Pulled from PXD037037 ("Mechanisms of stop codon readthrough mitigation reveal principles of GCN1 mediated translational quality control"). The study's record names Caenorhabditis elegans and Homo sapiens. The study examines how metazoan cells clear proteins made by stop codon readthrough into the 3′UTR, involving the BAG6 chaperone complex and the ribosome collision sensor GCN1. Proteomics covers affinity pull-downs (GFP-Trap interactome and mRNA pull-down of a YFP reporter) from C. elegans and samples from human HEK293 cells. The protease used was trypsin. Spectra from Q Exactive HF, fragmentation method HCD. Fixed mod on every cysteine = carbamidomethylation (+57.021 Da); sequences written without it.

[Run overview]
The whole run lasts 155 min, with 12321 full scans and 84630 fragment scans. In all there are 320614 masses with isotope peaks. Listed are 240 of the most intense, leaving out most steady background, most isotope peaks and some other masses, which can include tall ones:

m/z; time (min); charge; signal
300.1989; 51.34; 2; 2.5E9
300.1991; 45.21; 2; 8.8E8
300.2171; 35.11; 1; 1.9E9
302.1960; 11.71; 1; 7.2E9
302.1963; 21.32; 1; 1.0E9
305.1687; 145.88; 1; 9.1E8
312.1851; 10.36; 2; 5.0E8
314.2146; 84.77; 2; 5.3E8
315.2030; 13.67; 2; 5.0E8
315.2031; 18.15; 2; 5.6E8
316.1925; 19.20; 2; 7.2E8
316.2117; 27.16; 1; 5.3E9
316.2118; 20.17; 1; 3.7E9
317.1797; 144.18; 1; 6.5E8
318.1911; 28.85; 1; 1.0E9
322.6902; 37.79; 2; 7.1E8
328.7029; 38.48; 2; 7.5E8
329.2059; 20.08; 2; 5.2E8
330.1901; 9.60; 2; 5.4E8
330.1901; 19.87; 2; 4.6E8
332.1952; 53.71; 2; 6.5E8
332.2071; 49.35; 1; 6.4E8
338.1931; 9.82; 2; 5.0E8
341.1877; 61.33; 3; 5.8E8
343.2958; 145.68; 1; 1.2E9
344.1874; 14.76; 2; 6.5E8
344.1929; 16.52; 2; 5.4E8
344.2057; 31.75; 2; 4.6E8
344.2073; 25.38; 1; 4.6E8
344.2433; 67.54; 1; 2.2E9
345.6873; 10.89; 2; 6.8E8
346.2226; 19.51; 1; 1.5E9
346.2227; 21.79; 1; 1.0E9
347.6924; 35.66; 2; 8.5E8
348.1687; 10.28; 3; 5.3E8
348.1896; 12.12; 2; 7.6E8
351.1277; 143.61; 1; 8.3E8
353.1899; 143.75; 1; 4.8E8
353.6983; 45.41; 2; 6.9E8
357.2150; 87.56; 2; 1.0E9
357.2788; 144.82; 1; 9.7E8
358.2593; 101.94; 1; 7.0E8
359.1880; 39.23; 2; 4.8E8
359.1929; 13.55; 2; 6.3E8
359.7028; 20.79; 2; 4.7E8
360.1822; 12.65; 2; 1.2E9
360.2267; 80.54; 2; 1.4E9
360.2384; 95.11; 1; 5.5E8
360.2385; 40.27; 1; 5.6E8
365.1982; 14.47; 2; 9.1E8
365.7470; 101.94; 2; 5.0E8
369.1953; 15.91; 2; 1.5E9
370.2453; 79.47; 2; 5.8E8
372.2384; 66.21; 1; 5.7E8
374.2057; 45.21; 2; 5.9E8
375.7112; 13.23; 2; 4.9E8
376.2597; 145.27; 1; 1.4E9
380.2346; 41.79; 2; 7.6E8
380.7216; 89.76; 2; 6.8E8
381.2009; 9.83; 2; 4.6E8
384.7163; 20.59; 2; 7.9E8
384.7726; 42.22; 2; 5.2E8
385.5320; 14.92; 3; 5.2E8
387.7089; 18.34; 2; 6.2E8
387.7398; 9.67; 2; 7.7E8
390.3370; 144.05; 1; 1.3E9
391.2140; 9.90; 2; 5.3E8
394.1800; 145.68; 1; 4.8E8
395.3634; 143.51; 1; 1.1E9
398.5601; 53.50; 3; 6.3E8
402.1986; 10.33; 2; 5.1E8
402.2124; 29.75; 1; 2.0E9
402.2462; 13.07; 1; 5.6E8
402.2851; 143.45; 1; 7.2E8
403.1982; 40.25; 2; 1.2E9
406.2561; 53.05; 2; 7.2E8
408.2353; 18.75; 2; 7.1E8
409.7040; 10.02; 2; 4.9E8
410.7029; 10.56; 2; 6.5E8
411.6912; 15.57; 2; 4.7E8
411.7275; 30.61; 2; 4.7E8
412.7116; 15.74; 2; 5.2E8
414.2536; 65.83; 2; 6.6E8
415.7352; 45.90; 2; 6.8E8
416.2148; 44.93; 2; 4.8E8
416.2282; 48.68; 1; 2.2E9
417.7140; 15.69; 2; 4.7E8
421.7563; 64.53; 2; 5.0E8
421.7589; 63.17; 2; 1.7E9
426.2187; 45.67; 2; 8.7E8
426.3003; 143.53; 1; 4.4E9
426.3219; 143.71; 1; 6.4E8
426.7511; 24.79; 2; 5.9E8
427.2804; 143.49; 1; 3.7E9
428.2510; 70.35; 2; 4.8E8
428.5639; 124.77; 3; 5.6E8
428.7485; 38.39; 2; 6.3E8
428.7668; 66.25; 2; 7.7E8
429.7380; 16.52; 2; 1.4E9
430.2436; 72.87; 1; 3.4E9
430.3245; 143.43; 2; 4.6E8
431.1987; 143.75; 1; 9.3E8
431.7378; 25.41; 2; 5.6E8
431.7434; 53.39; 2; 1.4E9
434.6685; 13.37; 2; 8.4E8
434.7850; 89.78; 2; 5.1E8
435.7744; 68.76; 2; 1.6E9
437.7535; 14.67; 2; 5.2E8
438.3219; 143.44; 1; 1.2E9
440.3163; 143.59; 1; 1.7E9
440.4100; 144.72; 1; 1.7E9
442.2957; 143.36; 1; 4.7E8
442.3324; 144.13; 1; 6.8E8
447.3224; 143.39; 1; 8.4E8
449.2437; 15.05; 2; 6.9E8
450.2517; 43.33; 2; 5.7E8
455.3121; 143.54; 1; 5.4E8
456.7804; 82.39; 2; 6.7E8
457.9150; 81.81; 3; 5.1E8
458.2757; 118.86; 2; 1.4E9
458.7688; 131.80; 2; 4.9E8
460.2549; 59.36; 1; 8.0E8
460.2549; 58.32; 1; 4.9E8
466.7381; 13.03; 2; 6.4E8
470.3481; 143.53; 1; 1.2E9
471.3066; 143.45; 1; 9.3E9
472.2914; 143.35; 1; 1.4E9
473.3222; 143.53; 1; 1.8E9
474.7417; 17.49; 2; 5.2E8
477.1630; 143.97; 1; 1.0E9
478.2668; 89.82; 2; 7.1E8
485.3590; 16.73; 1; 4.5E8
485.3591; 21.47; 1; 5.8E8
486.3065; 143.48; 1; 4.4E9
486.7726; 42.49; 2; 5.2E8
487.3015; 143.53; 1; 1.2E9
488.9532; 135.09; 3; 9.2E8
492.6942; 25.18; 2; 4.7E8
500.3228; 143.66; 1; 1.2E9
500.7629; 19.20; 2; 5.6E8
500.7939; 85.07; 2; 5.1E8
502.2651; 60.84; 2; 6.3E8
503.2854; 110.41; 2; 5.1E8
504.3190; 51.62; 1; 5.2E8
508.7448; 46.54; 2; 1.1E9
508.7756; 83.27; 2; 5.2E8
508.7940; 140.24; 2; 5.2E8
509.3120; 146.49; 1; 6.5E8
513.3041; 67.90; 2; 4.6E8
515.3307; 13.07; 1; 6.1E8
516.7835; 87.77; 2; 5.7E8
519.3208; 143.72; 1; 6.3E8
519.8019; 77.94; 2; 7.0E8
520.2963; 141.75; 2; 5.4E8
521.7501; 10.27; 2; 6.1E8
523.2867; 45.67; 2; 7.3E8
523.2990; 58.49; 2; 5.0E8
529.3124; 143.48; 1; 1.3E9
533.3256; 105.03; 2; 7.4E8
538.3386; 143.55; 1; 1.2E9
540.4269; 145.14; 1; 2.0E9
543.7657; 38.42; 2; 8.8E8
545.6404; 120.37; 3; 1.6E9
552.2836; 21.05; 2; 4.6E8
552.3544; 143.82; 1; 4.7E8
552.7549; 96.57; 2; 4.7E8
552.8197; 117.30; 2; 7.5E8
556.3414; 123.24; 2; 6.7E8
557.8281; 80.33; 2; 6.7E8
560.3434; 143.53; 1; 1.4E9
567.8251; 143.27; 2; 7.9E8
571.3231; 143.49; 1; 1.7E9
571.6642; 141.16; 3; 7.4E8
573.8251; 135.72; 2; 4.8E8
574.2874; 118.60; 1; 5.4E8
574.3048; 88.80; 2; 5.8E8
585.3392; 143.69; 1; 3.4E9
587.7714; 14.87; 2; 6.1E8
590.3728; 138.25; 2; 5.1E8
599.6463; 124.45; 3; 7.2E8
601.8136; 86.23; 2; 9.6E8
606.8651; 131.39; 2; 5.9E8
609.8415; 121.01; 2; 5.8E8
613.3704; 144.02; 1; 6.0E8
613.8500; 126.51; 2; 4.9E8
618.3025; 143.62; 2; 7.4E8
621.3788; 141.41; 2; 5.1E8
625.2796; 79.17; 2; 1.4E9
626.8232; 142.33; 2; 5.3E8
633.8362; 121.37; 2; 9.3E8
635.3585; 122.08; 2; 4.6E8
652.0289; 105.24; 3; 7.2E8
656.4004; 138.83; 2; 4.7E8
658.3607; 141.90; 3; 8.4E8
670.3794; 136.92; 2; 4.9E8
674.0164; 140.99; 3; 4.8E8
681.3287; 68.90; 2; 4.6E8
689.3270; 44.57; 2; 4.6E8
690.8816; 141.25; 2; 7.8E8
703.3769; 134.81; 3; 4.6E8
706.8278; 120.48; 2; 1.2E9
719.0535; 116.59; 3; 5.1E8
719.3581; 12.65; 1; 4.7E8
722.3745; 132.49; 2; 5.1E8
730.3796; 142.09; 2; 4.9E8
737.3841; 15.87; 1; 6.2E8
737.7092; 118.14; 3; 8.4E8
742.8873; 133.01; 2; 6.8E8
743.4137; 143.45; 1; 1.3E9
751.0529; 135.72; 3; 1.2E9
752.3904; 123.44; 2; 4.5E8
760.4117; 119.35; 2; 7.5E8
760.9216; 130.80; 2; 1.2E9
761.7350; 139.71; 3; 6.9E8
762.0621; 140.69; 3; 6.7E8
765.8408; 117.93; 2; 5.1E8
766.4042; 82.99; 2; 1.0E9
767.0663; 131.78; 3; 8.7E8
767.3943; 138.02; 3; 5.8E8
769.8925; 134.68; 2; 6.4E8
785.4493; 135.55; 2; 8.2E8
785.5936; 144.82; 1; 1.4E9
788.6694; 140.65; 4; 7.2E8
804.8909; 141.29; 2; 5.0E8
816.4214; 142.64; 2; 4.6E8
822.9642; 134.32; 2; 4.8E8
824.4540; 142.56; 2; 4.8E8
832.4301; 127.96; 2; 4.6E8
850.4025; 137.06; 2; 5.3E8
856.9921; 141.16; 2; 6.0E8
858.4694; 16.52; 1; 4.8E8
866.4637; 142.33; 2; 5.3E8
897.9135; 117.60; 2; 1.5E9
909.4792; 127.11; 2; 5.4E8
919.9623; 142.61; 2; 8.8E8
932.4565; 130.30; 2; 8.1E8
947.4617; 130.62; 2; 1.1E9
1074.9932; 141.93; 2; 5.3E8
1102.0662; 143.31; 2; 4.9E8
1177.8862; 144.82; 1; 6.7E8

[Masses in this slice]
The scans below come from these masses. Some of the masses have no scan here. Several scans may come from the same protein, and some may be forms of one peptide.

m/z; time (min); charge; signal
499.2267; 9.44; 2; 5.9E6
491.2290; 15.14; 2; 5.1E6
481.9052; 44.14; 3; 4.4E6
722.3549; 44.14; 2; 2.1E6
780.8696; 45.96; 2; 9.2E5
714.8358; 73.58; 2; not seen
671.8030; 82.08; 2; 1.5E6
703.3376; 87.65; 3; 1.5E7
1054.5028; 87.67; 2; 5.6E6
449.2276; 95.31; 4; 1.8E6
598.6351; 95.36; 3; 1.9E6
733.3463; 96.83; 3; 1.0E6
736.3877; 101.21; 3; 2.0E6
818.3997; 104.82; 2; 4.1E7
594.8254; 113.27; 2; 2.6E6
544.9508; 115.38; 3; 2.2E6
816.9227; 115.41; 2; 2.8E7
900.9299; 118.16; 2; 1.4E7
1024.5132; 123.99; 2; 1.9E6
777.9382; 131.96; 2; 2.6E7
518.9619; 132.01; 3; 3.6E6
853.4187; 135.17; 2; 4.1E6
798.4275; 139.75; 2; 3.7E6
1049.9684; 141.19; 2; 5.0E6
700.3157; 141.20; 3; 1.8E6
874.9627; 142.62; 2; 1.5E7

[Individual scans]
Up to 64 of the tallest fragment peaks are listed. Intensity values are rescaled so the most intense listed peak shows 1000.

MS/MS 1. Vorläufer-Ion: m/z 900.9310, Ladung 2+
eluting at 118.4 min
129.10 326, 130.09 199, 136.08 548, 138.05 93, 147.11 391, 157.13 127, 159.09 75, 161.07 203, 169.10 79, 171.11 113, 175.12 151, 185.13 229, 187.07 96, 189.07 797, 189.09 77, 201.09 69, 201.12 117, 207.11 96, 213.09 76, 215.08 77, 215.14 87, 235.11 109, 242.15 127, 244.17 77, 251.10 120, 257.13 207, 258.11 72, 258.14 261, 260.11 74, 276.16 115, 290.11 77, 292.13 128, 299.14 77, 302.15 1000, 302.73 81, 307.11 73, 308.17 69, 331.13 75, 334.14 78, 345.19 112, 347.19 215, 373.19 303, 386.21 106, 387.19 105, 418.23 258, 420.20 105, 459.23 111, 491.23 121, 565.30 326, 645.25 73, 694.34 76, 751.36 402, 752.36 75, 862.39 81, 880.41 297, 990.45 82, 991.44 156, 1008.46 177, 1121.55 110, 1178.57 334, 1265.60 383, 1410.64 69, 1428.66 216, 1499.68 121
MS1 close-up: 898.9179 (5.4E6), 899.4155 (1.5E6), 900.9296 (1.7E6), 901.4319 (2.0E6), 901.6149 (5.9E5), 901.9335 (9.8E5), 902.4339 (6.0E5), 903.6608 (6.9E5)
Fragment ions: 129.10 (y1-H2O), 130.09 (y1-NH3), 136.08 (immonium Y), 147.11 (y1), 157.13 (internal-LA-CO), 161.07 (a2), 171.11 (internal-GL), 185.13 (internal-LA), 187.07 (internal-EG), 189.07 (b2), 201.09 (internal-AE), 207.11 (internal-AY-CO), 235.11 (internal-AY), 242.15 (internal-LQ), 251.10 (internal-YS), 258.14 (y2-H2O), 276.16 (y2), 302.15 (b3), 334.14 (internal-GEF), 345.19 (a4), 347.19 (y3), 373.19 (b4), 386.21 (internal-SGLQ), 418.23 (y4), 565.30 (y5), 694.34 (y6), 751.36 (y7), 862.39 (y8-H2O), 880.41 (y8), 990.45 (y9-H2O), 991.44 (y9-NH3), 1008.46 (y9), 1121.55 (y10), 1178.57 (y11), 1265.60 (y12), 1410.64 (y13-H2O), 1428.66 (y13)
Leading candidate: GMLAYSGLQEGEFAAEK 99%

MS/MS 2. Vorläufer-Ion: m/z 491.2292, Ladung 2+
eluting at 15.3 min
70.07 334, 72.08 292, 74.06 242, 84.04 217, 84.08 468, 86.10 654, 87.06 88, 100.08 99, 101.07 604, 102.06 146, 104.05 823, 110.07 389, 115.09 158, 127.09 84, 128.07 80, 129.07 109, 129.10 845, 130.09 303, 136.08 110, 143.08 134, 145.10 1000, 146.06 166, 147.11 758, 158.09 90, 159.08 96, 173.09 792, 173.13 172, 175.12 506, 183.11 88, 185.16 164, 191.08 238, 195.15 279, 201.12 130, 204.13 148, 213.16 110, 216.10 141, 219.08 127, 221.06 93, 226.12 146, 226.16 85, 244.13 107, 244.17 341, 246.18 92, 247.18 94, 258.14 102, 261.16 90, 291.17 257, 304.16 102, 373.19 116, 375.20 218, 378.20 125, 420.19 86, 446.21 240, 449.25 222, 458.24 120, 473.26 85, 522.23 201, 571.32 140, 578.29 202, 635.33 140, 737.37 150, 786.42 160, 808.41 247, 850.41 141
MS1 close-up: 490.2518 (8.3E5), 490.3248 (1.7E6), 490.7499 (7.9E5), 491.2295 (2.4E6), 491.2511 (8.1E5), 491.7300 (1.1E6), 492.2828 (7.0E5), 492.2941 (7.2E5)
Fragment ions: 84.04 (immonium Q-NH3), 84.08 (immonium K-NH3), 86.10 (immonium L/I), 87.06 (immonium N), 101.07 (immonium Q), 104.05 (immonium M), 129.10 (y1-H2O), 130.09 (y1-NH3), 147.11 (y1), 191.08 (a2), 219.08 (b2), 244.13 (y2-NH3), 261.16 (y2), 375.20 (y4), 446.21 (internal-QIM[Oxidation]G), 458.24 (y5-CH4SO), 522.23 (y5), 571.32 (y6-CH4SO), 850.41 (y8)
Leading candidate: MSQIM[Oxidation]GGNK 99%

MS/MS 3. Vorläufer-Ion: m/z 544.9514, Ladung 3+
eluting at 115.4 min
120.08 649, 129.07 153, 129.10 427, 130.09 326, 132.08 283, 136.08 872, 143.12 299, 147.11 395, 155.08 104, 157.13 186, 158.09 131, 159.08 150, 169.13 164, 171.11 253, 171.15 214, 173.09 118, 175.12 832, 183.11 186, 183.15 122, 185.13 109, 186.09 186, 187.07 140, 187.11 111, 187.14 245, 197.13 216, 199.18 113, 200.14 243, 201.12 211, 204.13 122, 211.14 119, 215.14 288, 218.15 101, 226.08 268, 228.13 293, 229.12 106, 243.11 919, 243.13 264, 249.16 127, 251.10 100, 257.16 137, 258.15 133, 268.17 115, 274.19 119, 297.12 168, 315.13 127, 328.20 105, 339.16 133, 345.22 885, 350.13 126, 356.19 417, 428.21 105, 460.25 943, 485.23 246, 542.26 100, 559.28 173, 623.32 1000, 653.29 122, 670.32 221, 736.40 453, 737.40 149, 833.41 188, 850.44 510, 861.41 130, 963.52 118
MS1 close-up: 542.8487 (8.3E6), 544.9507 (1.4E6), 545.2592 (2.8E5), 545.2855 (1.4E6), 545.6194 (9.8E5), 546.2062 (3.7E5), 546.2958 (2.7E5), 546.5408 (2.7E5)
Fragment ions: 136.08 (immonium Y), 143.12 (internal-AV-CO), 158.09 (y1-NH3), 159.08 (internal-EG-CO), 171.11 (internal-AV), 175.12 (y1), 186.09 (internal-GQ), 187.07 (internal-EG), 200.14 (internal-IN-CO), 215.14 (internal-LE-CO), 226.08 (b2-NH3), 228.13 (internal-IN), 243.11 (b2), 243.13 (internal-LE), 257.16 (y2-NH3), 274.19 (y2), 297.12 (internal-EGQ-H2O), 315.13 (internal-EGQ), 328.20 (a3), 339.16 (b3-NH3), 345.22 (y3), 350.13 (internal-YDA), 356.19 (b3), 428.21 (internal-QLEG), 460.25 (y4), 485.23 (b4), 542.26 (b5), 623.32 (y5), 653.29 (b6-NH3), 670.32 (b6), 736.40 (y6), 833.41 (y7-NH3), 850.44 (y7), 963.52 (y8)
Leading candidate: NQLEGQINLYDAVR 99%

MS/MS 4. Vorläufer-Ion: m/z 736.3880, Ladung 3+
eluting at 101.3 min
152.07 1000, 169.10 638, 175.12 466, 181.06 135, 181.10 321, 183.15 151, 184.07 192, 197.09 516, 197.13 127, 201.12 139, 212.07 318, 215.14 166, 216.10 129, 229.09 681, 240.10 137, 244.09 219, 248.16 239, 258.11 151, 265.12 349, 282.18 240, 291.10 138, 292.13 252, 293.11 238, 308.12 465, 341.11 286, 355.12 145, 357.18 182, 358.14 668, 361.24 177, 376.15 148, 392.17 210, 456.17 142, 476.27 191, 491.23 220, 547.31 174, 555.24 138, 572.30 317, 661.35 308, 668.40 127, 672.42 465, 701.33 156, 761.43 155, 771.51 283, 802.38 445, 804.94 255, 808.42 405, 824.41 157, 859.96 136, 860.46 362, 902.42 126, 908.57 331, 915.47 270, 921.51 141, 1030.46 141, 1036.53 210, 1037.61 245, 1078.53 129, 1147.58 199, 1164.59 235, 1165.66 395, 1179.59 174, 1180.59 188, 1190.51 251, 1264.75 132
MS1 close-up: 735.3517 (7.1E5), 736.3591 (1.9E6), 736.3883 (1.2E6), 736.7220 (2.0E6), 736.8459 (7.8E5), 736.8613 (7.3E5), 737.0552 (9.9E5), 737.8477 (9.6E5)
Fragment ions: 175.12 (y1), 212.07 (b2-NH3), 229.09 (b2), 240.10 (internal-GEA-H2O), 258.11 (internal-GEA), 341.11 (b3-NH3), 357.18 (internal-NEI), 358.14 (b3), 761.43 (y14^2), 771.51 (y7), 804.94 (y15^2), 859.96 (y16-H2O^2), 860.46 (y16-NH3^2), 902.42 (b17-NH3^2), 908.57 (y8), 1037.61 (y9), 1165.66 (y10), 1264.75 (y11)
Leading candidate: NNEIQSGEAVQEHGTLIVLR 99%

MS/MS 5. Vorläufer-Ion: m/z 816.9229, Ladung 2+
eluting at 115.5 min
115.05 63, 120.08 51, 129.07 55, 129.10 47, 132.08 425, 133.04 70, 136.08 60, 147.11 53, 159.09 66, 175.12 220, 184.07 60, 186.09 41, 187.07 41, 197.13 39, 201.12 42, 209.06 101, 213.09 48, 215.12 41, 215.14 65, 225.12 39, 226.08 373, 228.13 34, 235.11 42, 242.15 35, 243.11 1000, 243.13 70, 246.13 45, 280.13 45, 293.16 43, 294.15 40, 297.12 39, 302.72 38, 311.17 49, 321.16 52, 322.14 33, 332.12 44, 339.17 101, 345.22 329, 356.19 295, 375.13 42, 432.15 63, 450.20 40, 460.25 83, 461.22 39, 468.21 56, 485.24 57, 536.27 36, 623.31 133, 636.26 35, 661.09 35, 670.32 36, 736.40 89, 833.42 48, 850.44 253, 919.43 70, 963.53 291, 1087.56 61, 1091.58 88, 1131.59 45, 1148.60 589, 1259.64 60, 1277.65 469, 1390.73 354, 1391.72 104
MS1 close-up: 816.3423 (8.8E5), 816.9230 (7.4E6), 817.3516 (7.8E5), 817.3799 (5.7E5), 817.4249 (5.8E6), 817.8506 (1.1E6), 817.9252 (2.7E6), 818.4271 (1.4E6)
The same neutral mass as scan 3, at another charge and at about the same time. The peaks in common include scan 3's b4, y1, y3, y4, y5, y6, y7 and y8.
Fragment ions: 136.08 (immonium Y), 175.12 (y1), 186.09 (internal-GQ), 187.07 (internal-EG), 215.12 (a2), 215.14 (internal-LE-CO), 225.12 (internal-LE-H2O), 226.08 (b2-NH3), 228.13 (internal-IN), 242.15 (internal-QL), 243.11 (b2), 243.13 (internal-LE), 339.17 (b3-NH3), 345.22 (y3), 356.19 (b3), 460.25 (y4), 468.21 (b4-NH3), 485.24 (b4), 623.31 (y5), 736.40 (y6), 833.42 (y7-NH3), 850.44 (y7), 963.53 (y8), 1091.58 (y9), 1131.59 (y10-NH3), 1148.60 (y10), 1259.64 (y11-H2O), 1277.65 (y11), 1390.73 (y12)
Leading candidate: NQLEGQINLYDAVR 99%

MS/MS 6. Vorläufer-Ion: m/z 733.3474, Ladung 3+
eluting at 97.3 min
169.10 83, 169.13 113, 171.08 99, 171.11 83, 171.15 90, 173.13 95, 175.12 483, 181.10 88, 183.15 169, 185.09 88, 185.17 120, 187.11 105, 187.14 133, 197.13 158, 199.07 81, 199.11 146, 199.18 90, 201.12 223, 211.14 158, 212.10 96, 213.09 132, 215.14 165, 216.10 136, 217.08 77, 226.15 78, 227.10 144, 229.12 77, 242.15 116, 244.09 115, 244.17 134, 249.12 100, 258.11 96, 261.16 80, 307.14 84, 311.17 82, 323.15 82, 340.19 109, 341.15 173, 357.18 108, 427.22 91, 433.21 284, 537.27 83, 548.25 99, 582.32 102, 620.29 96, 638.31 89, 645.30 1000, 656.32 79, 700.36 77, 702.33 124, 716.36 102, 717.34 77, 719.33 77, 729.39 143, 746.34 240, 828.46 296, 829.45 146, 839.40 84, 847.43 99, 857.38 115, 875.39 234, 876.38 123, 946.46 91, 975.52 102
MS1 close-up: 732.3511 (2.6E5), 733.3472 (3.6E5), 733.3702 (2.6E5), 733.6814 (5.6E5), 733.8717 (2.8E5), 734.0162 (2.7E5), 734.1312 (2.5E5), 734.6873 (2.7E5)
Fragment ions: 175.12 (y1), 226.15 (b2), 323.15 (y6^2), 341.15 (internal-PDQ), 357.18 (internal-DQI), 433.21 (y4), 548.25 (y5), 582.32 (b5), 645.30 (y6), 729.39 (b6), 746.34 (y7), 828.46 (b7), 857.38 (y8-H2O), 875.39 (y8), 975.52 (b8)
Leading candidate: KPDQIFVFNSM[Oxidation]ETPDNSGR 99%

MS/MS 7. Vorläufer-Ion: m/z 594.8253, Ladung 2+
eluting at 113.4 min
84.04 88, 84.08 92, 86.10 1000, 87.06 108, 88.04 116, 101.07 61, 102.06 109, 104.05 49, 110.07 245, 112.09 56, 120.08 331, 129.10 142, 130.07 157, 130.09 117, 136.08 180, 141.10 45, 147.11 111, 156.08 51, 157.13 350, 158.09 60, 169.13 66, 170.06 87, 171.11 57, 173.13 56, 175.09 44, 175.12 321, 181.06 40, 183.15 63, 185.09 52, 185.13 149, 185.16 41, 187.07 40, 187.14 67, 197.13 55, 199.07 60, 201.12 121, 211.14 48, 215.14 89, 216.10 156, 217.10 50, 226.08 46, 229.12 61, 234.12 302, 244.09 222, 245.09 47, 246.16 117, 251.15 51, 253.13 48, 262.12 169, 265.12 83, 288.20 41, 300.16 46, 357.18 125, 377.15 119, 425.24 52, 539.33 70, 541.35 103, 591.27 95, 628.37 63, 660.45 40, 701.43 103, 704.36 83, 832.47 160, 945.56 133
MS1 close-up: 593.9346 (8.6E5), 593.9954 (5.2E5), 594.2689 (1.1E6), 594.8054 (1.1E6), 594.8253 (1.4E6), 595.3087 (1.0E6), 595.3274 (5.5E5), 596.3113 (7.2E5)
Fragment ions: 84.04 (immonium E-H2O), 86.10 (immonium L/I), 87.06 (a1), 102.06 (immonium E), 104.05 (immonium M), 112.09 (immonium R-NH3), 158.09 (y1-NH3), 175.12 (y1), 216.10 (a2), 226.08 (b2-H2O), 244.09 (b2), 288.20 (y2), 357.18 (b3), 701.43 (y6), 832.47 (y7), 945.56 (y8)
Leading candidate: NELMNSVLLR 99%

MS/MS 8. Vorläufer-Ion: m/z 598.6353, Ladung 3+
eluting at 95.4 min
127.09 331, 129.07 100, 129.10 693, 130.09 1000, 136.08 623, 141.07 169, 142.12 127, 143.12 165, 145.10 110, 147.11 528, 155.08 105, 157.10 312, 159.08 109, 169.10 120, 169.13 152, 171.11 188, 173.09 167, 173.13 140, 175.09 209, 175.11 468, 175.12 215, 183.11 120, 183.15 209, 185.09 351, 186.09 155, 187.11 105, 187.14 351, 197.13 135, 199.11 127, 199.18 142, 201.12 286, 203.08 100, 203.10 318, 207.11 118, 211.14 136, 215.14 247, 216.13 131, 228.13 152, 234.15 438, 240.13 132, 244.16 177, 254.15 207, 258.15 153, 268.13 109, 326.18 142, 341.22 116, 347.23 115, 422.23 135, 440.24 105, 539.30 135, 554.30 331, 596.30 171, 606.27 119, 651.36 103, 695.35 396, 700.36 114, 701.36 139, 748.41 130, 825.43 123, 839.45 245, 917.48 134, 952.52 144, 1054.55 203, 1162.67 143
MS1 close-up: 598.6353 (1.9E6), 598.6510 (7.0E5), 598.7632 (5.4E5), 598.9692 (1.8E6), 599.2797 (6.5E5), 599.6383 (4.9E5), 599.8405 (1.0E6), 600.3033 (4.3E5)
Fragment ions: 129.10 (y1-H2O), 130.09 (y1-NH3), 147.11 (y1), 175.11 (a2), 185.09 (b2-H2O), 203.10 (b2), 216.13 (y2-H2O), 234.15 (y2), 347.23 (y3), 596.30 (y9^2), 695.35 (y11^2), 917.48 (y7), 1054.55 (y8)
Leading candidate: TTTTPTHHFEFFLSK 99%

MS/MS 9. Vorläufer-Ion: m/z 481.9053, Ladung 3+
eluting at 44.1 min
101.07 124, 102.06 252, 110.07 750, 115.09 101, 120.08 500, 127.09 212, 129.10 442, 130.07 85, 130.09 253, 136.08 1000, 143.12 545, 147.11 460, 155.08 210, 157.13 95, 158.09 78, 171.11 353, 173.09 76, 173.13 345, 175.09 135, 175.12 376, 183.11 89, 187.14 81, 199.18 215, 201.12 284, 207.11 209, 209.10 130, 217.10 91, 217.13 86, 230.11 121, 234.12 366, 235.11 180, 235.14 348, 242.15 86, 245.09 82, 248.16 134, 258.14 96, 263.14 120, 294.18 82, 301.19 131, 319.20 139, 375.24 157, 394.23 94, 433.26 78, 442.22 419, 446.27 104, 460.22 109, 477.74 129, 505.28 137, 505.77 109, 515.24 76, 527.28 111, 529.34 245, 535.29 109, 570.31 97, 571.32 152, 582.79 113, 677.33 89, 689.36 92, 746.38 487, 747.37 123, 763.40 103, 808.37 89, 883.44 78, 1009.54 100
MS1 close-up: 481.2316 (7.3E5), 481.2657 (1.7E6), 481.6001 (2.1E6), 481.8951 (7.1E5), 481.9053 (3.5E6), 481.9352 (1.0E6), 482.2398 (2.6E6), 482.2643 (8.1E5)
Fragment ions: 102.06 (immonium E), 110.07 (immonium H), 120.08 (immonium F), 158.09 (y1-NH3), 175.12 (y1), 234.12 (a2), 245.09 (b2-NH3), 375.24 (y3), 442.22 (y8^2), 446.27 (y4), 477.74 (y9^2), 527.28 (y10^2), 582.79 (y11-H2O^2), 689.36 (y6), 746.38 (y7), 883.44 (y8)
Leading candidate: NFEVAHGNEATVR 99%

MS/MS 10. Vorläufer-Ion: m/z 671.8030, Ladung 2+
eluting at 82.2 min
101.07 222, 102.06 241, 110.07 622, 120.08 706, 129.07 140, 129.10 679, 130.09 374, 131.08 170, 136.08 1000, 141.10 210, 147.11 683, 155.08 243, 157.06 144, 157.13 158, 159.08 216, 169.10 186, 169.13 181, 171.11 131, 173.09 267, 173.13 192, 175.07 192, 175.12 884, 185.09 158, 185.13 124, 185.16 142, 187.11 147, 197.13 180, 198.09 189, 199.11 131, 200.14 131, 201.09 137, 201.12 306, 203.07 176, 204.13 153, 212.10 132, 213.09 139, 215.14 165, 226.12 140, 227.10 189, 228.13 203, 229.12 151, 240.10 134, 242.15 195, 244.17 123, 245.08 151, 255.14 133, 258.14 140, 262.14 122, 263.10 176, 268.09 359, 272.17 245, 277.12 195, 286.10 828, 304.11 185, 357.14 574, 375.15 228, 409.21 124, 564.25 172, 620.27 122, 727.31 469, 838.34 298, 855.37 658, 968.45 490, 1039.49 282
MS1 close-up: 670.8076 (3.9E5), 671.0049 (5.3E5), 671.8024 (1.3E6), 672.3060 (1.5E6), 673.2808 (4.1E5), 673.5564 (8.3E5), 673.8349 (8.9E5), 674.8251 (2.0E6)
Fragment ions: none
Leading candidate: no confident match

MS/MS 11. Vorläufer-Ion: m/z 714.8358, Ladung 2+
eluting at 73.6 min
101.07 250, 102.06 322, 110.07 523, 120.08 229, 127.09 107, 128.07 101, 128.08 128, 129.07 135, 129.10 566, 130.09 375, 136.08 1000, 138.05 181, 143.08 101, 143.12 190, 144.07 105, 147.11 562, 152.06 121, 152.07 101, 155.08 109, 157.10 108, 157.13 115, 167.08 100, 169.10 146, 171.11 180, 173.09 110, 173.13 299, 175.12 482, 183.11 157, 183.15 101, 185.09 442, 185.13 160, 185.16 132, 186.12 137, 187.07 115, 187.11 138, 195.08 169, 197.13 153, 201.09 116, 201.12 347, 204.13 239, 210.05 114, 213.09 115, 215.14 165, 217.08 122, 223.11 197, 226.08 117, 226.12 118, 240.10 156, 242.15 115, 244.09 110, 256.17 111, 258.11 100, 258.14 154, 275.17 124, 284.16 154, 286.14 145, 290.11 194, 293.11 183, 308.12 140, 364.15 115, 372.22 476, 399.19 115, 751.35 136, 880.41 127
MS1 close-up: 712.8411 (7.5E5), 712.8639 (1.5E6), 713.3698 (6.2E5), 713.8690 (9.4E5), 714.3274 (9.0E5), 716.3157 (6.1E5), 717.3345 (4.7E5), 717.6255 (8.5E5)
Compared with scan 1, this peptide measures about 372.19 Da lighter. Shared peaks include that scan's y1, y7 and y8.
Fragment ions: 101.07 (immonium Q), 102.06 (immonium E), 120.08 (immonium F), 129.10 (y1-H2O), 130.09 (y1-NH3), 136.08 (immonium Y), 147.11 (y1), 223.11 (a2), 258.14 (y2-H2O), 290.11 (b3-H2O), 308.12 (b3), 751.35 (y7), 880.41 (y8)
Leading candidate: YSGLQEGEFAAEK 60%

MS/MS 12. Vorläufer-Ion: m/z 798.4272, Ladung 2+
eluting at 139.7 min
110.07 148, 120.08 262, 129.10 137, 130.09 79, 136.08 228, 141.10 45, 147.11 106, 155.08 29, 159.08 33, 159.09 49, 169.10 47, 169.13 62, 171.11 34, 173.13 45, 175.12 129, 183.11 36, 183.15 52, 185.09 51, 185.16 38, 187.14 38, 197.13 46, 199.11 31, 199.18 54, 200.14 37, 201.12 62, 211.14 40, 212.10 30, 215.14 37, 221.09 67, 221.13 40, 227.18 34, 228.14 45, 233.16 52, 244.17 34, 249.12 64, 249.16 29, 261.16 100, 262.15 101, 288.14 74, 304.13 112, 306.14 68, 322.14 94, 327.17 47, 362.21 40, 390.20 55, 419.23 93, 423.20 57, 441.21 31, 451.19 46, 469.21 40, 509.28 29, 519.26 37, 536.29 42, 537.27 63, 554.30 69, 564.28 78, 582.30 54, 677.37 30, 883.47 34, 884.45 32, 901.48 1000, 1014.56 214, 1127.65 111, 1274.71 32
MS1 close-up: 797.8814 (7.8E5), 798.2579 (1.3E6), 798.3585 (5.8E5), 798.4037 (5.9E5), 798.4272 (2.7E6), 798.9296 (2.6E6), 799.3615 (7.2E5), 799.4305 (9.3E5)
Fragment ions: 120.08 (immonium F), 136.08 (immonium Y), 159.08 (internal-GT), 171.11 (internal-PT-CO), 175.12 (y1), 183.15 (internal-IP-CO), 199.11 (internal-PT), 199.18 (internal-LI-CO), 211.14 (internal-IP), 221.09 (b2), 221.13 (internal-TF-CO), 227.18 (internal-LI), 233.16 (internal-FL-CO), 249.12 (internal-TF), 261.16 (internal-FL), 262.15 (y2), 288.14 (internal-GTF-H2O), 304.13 (b3-H2O), 306.14 (internal-GTF), 322.14 (b3), 327.17 (internal-PTQ), 362.21 (internal-TFL), 419.23 (internal-GTFL), 441.21 (a4), 469.21 (b4), 554.30 (a5), 564.28 (b5-H2O), 582.30 (b5), 677.37 (b6-H2O), 883.47 (y8-H2O), 884.45 (y8-NH3), 901.48 (y8), 1014.56 (y9), 1127.65 (y10), 1274.71 (y11)
Leading candidate: YGTFLIPTQIAESR 99%

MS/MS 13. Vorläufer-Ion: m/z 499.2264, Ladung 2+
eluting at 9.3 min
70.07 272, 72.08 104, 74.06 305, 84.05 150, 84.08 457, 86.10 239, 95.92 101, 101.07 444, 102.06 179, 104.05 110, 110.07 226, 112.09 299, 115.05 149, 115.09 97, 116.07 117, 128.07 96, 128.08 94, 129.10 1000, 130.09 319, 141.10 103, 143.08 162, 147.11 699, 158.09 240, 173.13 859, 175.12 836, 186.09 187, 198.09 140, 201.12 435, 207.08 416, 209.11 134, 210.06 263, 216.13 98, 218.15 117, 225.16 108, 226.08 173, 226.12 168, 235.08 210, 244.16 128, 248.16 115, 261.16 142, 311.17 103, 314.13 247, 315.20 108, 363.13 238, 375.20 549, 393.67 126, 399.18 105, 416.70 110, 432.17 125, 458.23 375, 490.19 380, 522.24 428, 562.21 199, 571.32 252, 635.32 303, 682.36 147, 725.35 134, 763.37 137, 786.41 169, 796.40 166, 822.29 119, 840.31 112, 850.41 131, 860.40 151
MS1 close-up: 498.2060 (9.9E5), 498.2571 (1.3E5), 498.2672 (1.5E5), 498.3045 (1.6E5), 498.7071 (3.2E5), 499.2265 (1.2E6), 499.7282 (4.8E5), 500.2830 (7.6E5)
Against scan 2, the neutral mass is about 15.99 Da heavier. The peaks in common include that scan's y1, y2, y4, y5 and y8. Shifted by that mass: that scan's b2 to 235.08.
Fragment ions: 84.05 (immonium Q-NH3), 84.08 (immonium K-NH3), 86.10 (immonium L/I), 101.07 (immonium Q), 104.05 (immonium M), 129.10 (y1-H2O), 130.09 (y1-NH3), 147.11 (y1), 207.08 (a2), 235.08 (b2), 261.16 (y2), 363.13 (b3), 375.20 (y4), 416.70 (y8-H2O^2), 458.23 (y5-CH4SO), 522.24 (y5), 571.32 (y6-CH4SO), 635.32 (y6), 763.37 (y7), 786.41 (y8-CH4SO), 850.41 (y8)
Leading candidate: M[Oxidation]SQIM[Oxidation]GGNK 99%

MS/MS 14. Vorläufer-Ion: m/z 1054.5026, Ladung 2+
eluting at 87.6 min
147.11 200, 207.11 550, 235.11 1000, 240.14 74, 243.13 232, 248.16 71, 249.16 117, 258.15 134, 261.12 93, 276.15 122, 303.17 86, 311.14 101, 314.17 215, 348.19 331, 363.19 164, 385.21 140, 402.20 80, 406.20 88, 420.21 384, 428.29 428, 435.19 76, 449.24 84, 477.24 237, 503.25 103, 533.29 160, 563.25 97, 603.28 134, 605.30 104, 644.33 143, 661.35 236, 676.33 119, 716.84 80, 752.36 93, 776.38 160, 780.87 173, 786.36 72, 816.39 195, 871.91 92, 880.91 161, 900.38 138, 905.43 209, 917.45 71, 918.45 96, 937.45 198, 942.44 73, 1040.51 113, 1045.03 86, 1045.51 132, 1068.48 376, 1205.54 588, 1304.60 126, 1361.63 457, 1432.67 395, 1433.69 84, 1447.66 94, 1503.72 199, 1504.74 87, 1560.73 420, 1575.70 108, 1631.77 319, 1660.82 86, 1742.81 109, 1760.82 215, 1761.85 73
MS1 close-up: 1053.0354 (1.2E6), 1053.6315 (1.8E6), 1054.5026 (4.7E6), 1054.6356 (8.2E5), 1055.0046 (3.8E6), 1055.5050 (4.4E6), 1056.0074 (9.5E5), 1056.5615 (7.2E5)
Fragment ions: 147.11 (y1), 207.11 (a2), 235.11 (b2), 243.13 (internal-IE), 258.15 (y2-H2O), 276.15 (y2), 314.17 (internal-IEA), 348.19 (b3), 363.19 (y3), 402.20 (y4-H2O), 420.21 (y4), 449.24 (a4), 477.24 (b4), 533.29 (y5), 603.28 (y10^2), 605.30 (b6), 644.33 (y6-NH3), 661.35 (y6), 676.33 (b7), 716.84 (y13^2), 752.36 (y14^2), 776.38 (y7), 780.87 (y15^2), 816.39 (y16^2), 871.91 (y17-H2O^2), 880.91 (y17^2), 905.43 (y8), 937.45 (y18^2), 1040.51 (b11), 1045.51 (prec-H2O^2), 1068.48 (y9), 1205.54 (y10), 1304.60 (y11), 1361.63 (y12), 1432.67 (y13), 1447.66 (b14), 1503.72 (y14), 1560.73 (y15), 1575.70 (b15), 1631.77 (y16), 1742.81 (y17-H2O), 1760.82 (y17)
Leading candidate: AYIEAGAAGVHYEDQLGSEK 99%

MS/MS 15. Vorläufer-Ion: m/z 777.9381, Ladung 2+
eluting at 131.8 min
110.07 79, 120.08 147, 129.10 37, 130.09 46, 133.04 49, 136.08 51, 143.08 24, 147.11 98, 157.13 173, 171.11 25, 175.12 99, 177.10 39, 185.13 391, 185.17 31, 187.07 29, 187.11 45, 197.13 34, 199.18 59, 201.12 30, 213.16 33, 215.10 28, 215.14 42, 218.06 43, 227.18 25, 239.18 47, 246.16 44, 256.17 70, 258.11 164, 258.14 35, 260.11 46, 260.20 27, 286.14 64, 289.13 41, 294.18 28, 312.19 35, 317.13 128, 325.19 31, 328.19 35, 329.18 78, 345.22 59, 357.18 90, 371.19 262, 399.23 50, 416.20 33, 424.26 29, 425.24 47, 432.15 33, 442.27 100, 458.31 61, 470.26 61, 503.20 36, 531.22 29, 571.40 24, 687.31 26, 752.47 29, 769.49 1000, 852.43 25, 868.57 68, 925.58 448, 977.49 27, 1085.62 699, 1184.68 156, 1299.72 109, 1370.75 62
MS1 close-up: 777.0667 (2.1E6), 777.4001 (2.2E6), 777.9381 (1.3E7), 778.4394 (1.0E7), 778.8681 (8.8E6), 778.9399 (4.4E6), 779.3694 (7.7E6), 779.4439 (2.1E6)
Fragment ions: 133.04 (immonium C(cam)), 143.08 (internal-AA), 157.13 (a2), 171.11 (internal-VA), 175.12 (y1), 185.13 (b2), 185.17 (internal-IV-CO), 187.07 (internal-AD), 187.11 (internal-DV-CO), 197.13 (internal-VP), 199.18 (internal-II-CO), 213.16 (internal-IV), 215.10 (internal-DV), 215.14 (internal-TI), 218.06 (internal-CG), 227.18 (internal-II), 246.16 (y2), 256.17 (b3), 258.11 (internal-AAD), 260.11 (internal-VC), 286.14 (internal-ADV), 294.18 (internal-PTI-H2O), 312.19 (internal-PTI), 317.13 (internal-VCG), 345.22 (y3), 357.18 (internal-AADV), 371.19 (b4), 416.20 (internal-VCGV), 432.15 (internal-DVCG), 442.27 (a5), 458.31 (y4), 470.26 (b5), 571.40 (y5), 687.31 (b7), 752.47 (y7-NH3), 769.49 (y7), 868.57 (y8), 925.58 (y9), 1085.62 (y10), 1184.68 (y11), 1299.72 (y12), 1370.75 (y13)
Leading candidate: LAADVCGVPTIIVAR 99%

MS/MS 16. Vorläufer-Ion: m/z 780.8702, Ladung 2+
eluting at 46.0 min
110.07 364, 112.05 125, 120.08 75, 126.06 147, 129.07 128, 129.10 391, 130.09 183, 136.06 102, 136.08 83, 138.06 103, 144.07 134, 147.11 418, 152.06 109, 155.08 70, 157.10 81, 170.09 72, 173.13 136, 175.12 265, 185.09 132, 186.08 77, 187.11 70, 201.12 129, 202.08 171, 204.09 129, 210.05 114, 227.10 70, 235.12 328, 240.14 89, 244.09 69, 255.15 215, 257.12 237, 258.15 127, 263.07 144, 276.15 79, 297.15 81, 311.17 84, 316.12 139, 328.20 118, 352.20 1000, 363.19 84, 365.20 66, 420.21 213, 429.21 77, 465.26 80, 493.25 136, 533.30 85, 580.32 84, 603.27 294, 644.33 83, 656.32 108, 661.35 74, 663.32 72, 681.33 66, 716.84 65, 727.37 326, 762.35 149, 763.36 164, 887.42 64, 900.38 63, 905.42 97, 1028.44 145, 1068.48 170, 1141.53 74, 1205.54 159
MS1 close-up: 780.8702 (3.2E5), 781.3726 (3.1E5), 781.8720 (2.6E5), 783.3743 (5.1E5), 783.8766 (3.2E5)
Against scan 14, the neutral mass is about 547.26 Da lighter. Shared peaks include scan 14's y4, y5, y6, y8, y9, y10, y10^2 and y13^2. Moved by the same mass: scan 14's b7 to 129.07 (b2 here), b11 to 493.25 (b6 here), b14 to 900.38 (b9 here), b15 to 1028.44 (b10 here).
Fragment ions: 110.07 (immonium H), 129.07 (b2), 129.10 (y1-H2O), 130.09 (y1-NH3), 136.08 (immonium Y), 147.11 (y1), 257.12 (b4), 258.15 (y2-H2O), 276.15 (y2), 363.19 (y3), 420.21 (y4), 465.26 (a6), 493.25 (b6), 533.30 (y5), 603.27 (y10^2), 644.33 (y6-NH3), 656.32 (b7), 661.35 (y6), 681.33 (y12^2), 716.84 (y13^2), 887.42 (y8-H2O), 900.38 (b9), 905.42 (y8), 1028.44 (b10), 1068.48 (y9), 1141.53 (b11), 1205.54 (y10)
Leading candidate: GAAGVHYEDQLGSEK 99%

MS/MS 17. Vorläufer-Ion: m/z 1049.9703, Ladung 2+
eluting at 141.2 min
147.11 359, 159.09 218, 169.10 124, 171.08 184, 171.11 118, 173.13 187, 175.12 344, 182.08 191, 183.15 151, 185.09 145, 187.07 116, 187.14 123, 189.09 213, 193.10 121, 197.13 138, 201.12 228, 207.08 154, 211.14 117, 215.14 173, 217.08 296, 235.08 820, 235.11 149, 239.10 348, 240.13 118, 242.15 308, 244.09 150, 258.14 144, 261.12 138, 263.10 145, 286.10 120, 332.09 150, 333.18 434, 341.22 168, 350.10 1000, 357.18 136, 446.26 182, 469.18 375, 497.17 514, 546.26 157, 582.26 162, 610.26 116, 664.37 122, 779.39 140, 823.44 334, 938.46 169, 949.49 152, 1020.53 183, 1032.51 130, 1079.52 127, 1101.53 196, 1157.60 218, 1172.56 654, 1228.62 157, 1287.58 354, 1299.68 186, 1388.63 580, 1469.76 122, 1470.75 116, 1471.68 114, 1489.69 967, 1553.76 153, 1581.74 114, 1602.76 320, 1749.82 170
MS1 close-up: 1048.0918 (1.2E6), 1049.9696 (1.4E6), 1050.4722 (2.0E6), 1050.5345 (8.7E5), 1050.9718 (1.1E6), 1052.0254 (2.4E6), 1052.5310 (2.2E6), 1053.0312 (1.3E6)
Fragment ions: 171.08 (b2-CH4SO), 182.08 (y1), 187.07 (internal-DA), 187.14 (internal-LT-CO), 189.09 (internal-TD-CO), 197.13 (internal-LT-H2O), 207.08 (a2), 215.14 (internal-LT), 217.08 (internal-TD), 235.08 (b2), 235.11 (internal-AY), 239.10 (y2), 263.10 (internal-DF), 286.10 (b3-CH4SO), 332.09 (b3-H2O), 350.10 (b3), 469.18 (a4), 497.17 (b4), 546.26 (b5-CH4SO), 582.26 (a5), 610.26 (b5), 823.44 (y7), 938.46 (y8), 1101.53 (y9), 1172.56 (y10), 1287.58 (y11), 1388.63 (y12), 1471.68 (y13-H2O), 1489.69 (y13), 1602.76 (y14), 1749.82 (y15)
Leading candidate: M[Oxidation]SDFLTTDAYDRLVSEGY 99%

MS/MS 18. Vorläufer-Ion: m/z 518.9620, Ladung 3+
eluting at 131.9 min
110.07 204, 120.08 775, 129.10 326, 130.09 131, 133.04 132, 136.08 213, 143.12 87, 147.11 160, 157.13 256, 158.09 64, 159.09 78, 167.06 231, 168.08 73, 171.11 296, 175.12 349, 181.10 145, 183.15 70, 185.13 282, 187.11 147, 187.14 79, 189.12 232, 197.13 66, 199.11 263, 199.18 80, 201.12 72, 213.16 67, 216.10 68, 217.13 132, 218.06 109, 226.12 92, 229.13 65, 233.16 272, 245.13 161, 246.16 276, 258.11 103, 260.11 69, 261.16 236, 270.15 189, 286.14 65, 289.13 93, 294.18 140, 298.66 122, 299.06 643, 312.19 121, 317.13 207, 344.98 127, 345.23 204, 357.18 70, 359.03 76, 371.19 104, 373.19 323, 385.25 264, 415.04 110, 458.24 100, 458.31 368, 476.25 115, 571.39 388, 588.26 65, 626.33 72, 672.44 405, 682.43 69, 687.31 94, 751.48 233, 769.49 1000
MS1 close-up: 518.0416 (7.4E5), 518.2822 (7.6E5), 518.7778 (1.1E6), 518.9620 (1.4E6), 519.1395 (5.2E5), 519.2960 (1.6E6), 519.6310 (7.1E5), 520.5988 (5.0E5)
The same neutral mass as scan 15, in a different charge state and at about the same time. Recurring here: scan 15's b4, b7, y1, y2, y3, y4, y5 and y7.
Fragment ions: 133.04 (immonium C(cam)), 157.13 (a2), 158.09 (y1-NH3), 175.12 (y1), 185.13 (b2), 229.13 (y2-NH3), 246.16 (y2), 258.11 (internal-AAD), 286.14 (internal-ADV), 294.18 (internal-PTI-H2O), 312.19 (internal-PTI), 317.13 (internal-VCG), 345.23 (y3), 357.18 (internal-AADV), 371.19 (b4), 385.25 (y7^2), 458.31 (y4), 571.39 (y5), 672.44 (y6), 687.31 (b7), 751.48 (y7-H2O), 769.49 (y7)
Leading candidate: LAADVCGVPTIIVAR 99%

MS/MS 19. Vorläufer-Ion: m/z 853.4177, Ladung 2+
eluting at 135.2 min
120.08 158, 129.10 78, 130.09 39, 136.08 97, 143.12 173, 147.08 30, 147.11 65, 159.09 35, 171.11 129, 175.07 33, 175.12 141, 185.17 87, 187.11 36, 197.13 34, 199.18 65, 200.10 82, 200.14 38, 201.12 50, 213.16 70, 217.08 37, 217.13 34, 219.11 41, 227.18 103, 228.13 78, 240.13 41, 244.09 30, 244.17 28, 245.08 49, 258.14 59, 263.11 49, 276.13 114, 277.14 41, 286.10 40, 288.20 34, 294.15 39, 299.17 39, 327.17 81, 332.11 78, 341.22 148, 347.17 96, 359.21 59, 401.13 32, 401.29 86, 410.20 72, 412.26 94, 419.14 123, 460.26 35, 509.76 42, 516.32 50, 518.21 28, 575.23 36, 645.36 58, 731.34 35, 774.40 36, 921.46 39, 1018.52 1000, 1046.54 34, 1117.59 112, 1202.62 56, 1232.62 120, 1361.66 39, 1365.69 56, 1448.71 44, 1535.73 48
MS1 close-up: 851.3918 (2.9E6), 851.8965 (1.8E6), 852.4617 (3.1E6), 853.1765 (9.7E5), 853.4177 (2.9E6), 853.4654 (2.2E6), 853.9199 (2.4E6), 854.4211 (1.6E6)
Fragment ions: 120.08 (immonium F), 143.12 (a2), 147.08 (internal-SS-CO), 171.11 (b2), 175.07 (internal-SS), 175.12 (y1), 197.13 (internal-VP), 199.18 (internal-II-CO), 201.12 (internal-IS), 217.08 (internal-SE), 227.18 (internal-II), 240.13 (b3-H2O), 245.08 (internal-ED), 258.14 (b3), 288.20 (y2), 327.17 (b4-H2O), 332.11 (internal-SED), 401.29 (y3), 419.14 (internal-SSED), 509.76 (y8^2), 516.32 (y4), 645.36 (y5), 774.40 (y6), 921.46 (y7), 1018.52 (y8), 1117.59 (y9), 1232.62 (y10), 1361.66 (y11), 1448.71 (y12), 1535.73 (y13)
Leading candidate: GISSEDVPFEEDIIR 99%

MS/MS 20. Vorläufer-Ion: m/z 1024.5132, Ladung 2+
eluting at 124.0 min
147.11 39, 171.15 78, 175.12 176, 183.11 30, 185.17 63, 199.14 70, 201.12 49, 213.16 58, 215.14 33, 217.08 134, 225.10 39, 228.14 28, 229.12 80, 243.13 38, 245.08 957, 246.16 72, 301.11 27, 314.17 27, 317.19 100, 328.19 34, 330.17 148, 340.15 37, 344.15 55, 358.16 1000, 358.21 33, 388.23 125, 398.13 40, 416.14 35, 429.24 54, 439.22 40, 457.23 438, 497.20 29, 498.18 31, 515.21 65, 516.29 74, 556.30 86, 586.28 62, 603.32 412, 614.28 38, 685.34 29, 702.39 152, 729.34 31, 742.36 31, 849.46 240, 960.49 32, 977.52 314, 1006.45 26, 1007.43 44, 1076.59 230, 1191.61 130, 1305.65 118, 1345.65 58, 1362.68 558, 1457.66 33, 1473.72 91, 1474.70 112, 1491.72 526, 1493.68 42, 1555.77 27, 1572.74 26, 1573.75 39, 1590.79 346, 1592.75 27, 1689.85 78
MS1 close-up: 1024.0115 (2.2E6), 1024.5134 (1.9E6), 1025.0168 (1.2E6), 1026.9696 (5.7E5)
Fragment ions: none
Leading candidate: none found
A peptide near this m/z would explain some peaks: DEIVVEGNDVQFVSQAAAR, charge 2, m/z 1024.01; its peaks: 175.12 (y1), 245.08 (b2), 246.16 (y2), 317.19 (y3), 358.16 (b3), 388.23 (y4), 457.23 (b4), 516.29 (y5), 556.30 (b5), 603.32 (y6), 685.34 (b6), 702.39 (y7), 742.36 (b7), 849.46 (y8), 977.52 (y9), 1076.59 (y10), 1191.61 (y11), 1305.65 (y12), 1362.68 (y13), 1491.72 (y14), 1590.79 (y15), 1689.85 (y16)

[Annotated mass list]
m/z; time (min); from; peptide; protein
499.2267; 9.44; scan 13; M[Oxidation]SQIM[Oxidation]GGNK; F56F10.1
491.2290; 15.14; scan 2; MSQIM[Oxidation]GGNK; F56F10.1
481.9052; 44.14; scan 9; NFEVAHGNEATVR; syf-1
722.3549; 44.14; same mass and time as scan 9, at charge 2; NFEVAHGNEATVR; syf-1
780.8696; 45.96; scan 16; GAAGVHYEDQLGSEK; icl-1
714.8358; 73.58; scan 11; YSGLQEGEFAAEK (uncertain); icl-1, if the peptide is right
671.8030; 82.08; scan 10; unassigned; -
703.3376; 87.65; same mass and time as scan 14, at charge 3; AYIEAGAAGVHYEDQLGSEK; icl-1
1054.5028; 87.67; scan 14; AYIEAGAAGVHYEDQLGSEK; icl-1
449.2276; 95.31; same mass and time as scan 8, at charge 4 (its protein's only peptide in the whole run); TTTTPTHHFEFFLSK; flh-1 (rests on one peptide)
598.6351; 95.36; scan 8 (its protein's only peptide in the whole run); TTTTPTHHFEFFLSK; flh-1 (rests on one peptide)
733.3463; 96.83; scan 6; KPDQIFVFNSM[Oxidation]ETPDNSGR; fut-3
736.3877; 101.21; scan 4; NNEIQSGEAVQEHGTLIVLR; W03F9.1
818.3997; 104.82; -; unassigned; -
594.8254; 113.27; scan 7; NELMNSVLLR; syf-1
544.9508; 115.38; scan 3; NQLEGQINLYDAVR; icl-1
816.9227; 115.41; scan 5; NQLEGQINLYDAVR; icl-1
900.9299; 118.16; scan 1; GMLAYSGLQEGEFAAEK; icl-1
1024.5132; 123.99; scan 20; unassigned; -
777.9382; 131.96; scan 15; LAADVCGVPTIIVAR; icl-1
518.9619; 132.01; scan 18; LAADVCGVPTIIVAR; icl-1
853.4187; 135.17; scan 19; GISSEDVPFEEDIIR; syf-1
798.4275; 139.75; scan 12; YGTFLIPTQIAESR; fut-3
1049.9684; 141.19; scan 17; M[Oxidation]SDFLTTDAYDRLVSEGY; icl-1
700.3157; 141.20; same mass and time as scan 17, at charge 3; M[Oxidation]SDFLTTDAYDRLVSEGY; icl-1
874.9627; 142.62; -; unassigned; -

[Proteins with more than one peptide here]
- Scans 1, 3, 5, 14, 15, 16, 17 and 18: 6 peptides of Bifunctional glyoxylate cycle protein (icl-1, Q10663). These scans cover residues 169-188, 213-227, 372-388, 562-575 and 951-968 of its 968 residues. Scan 11 may belong here too.
- Scans 6 and 12: 2 peptides of Alpha-(1,3)-fucosyltransferase fut-3 (fut-3, G5EFP5). These scans cover residues 125-143 and 167-180 of its 400 residues.
- Scans 7, 9 and 19: 3 peptides of Pre-mRNA-splicing factor SYF1 (syf-1, P91175). These scans cover residues 21-35, 348-357 and 713-725 of its 855 residues.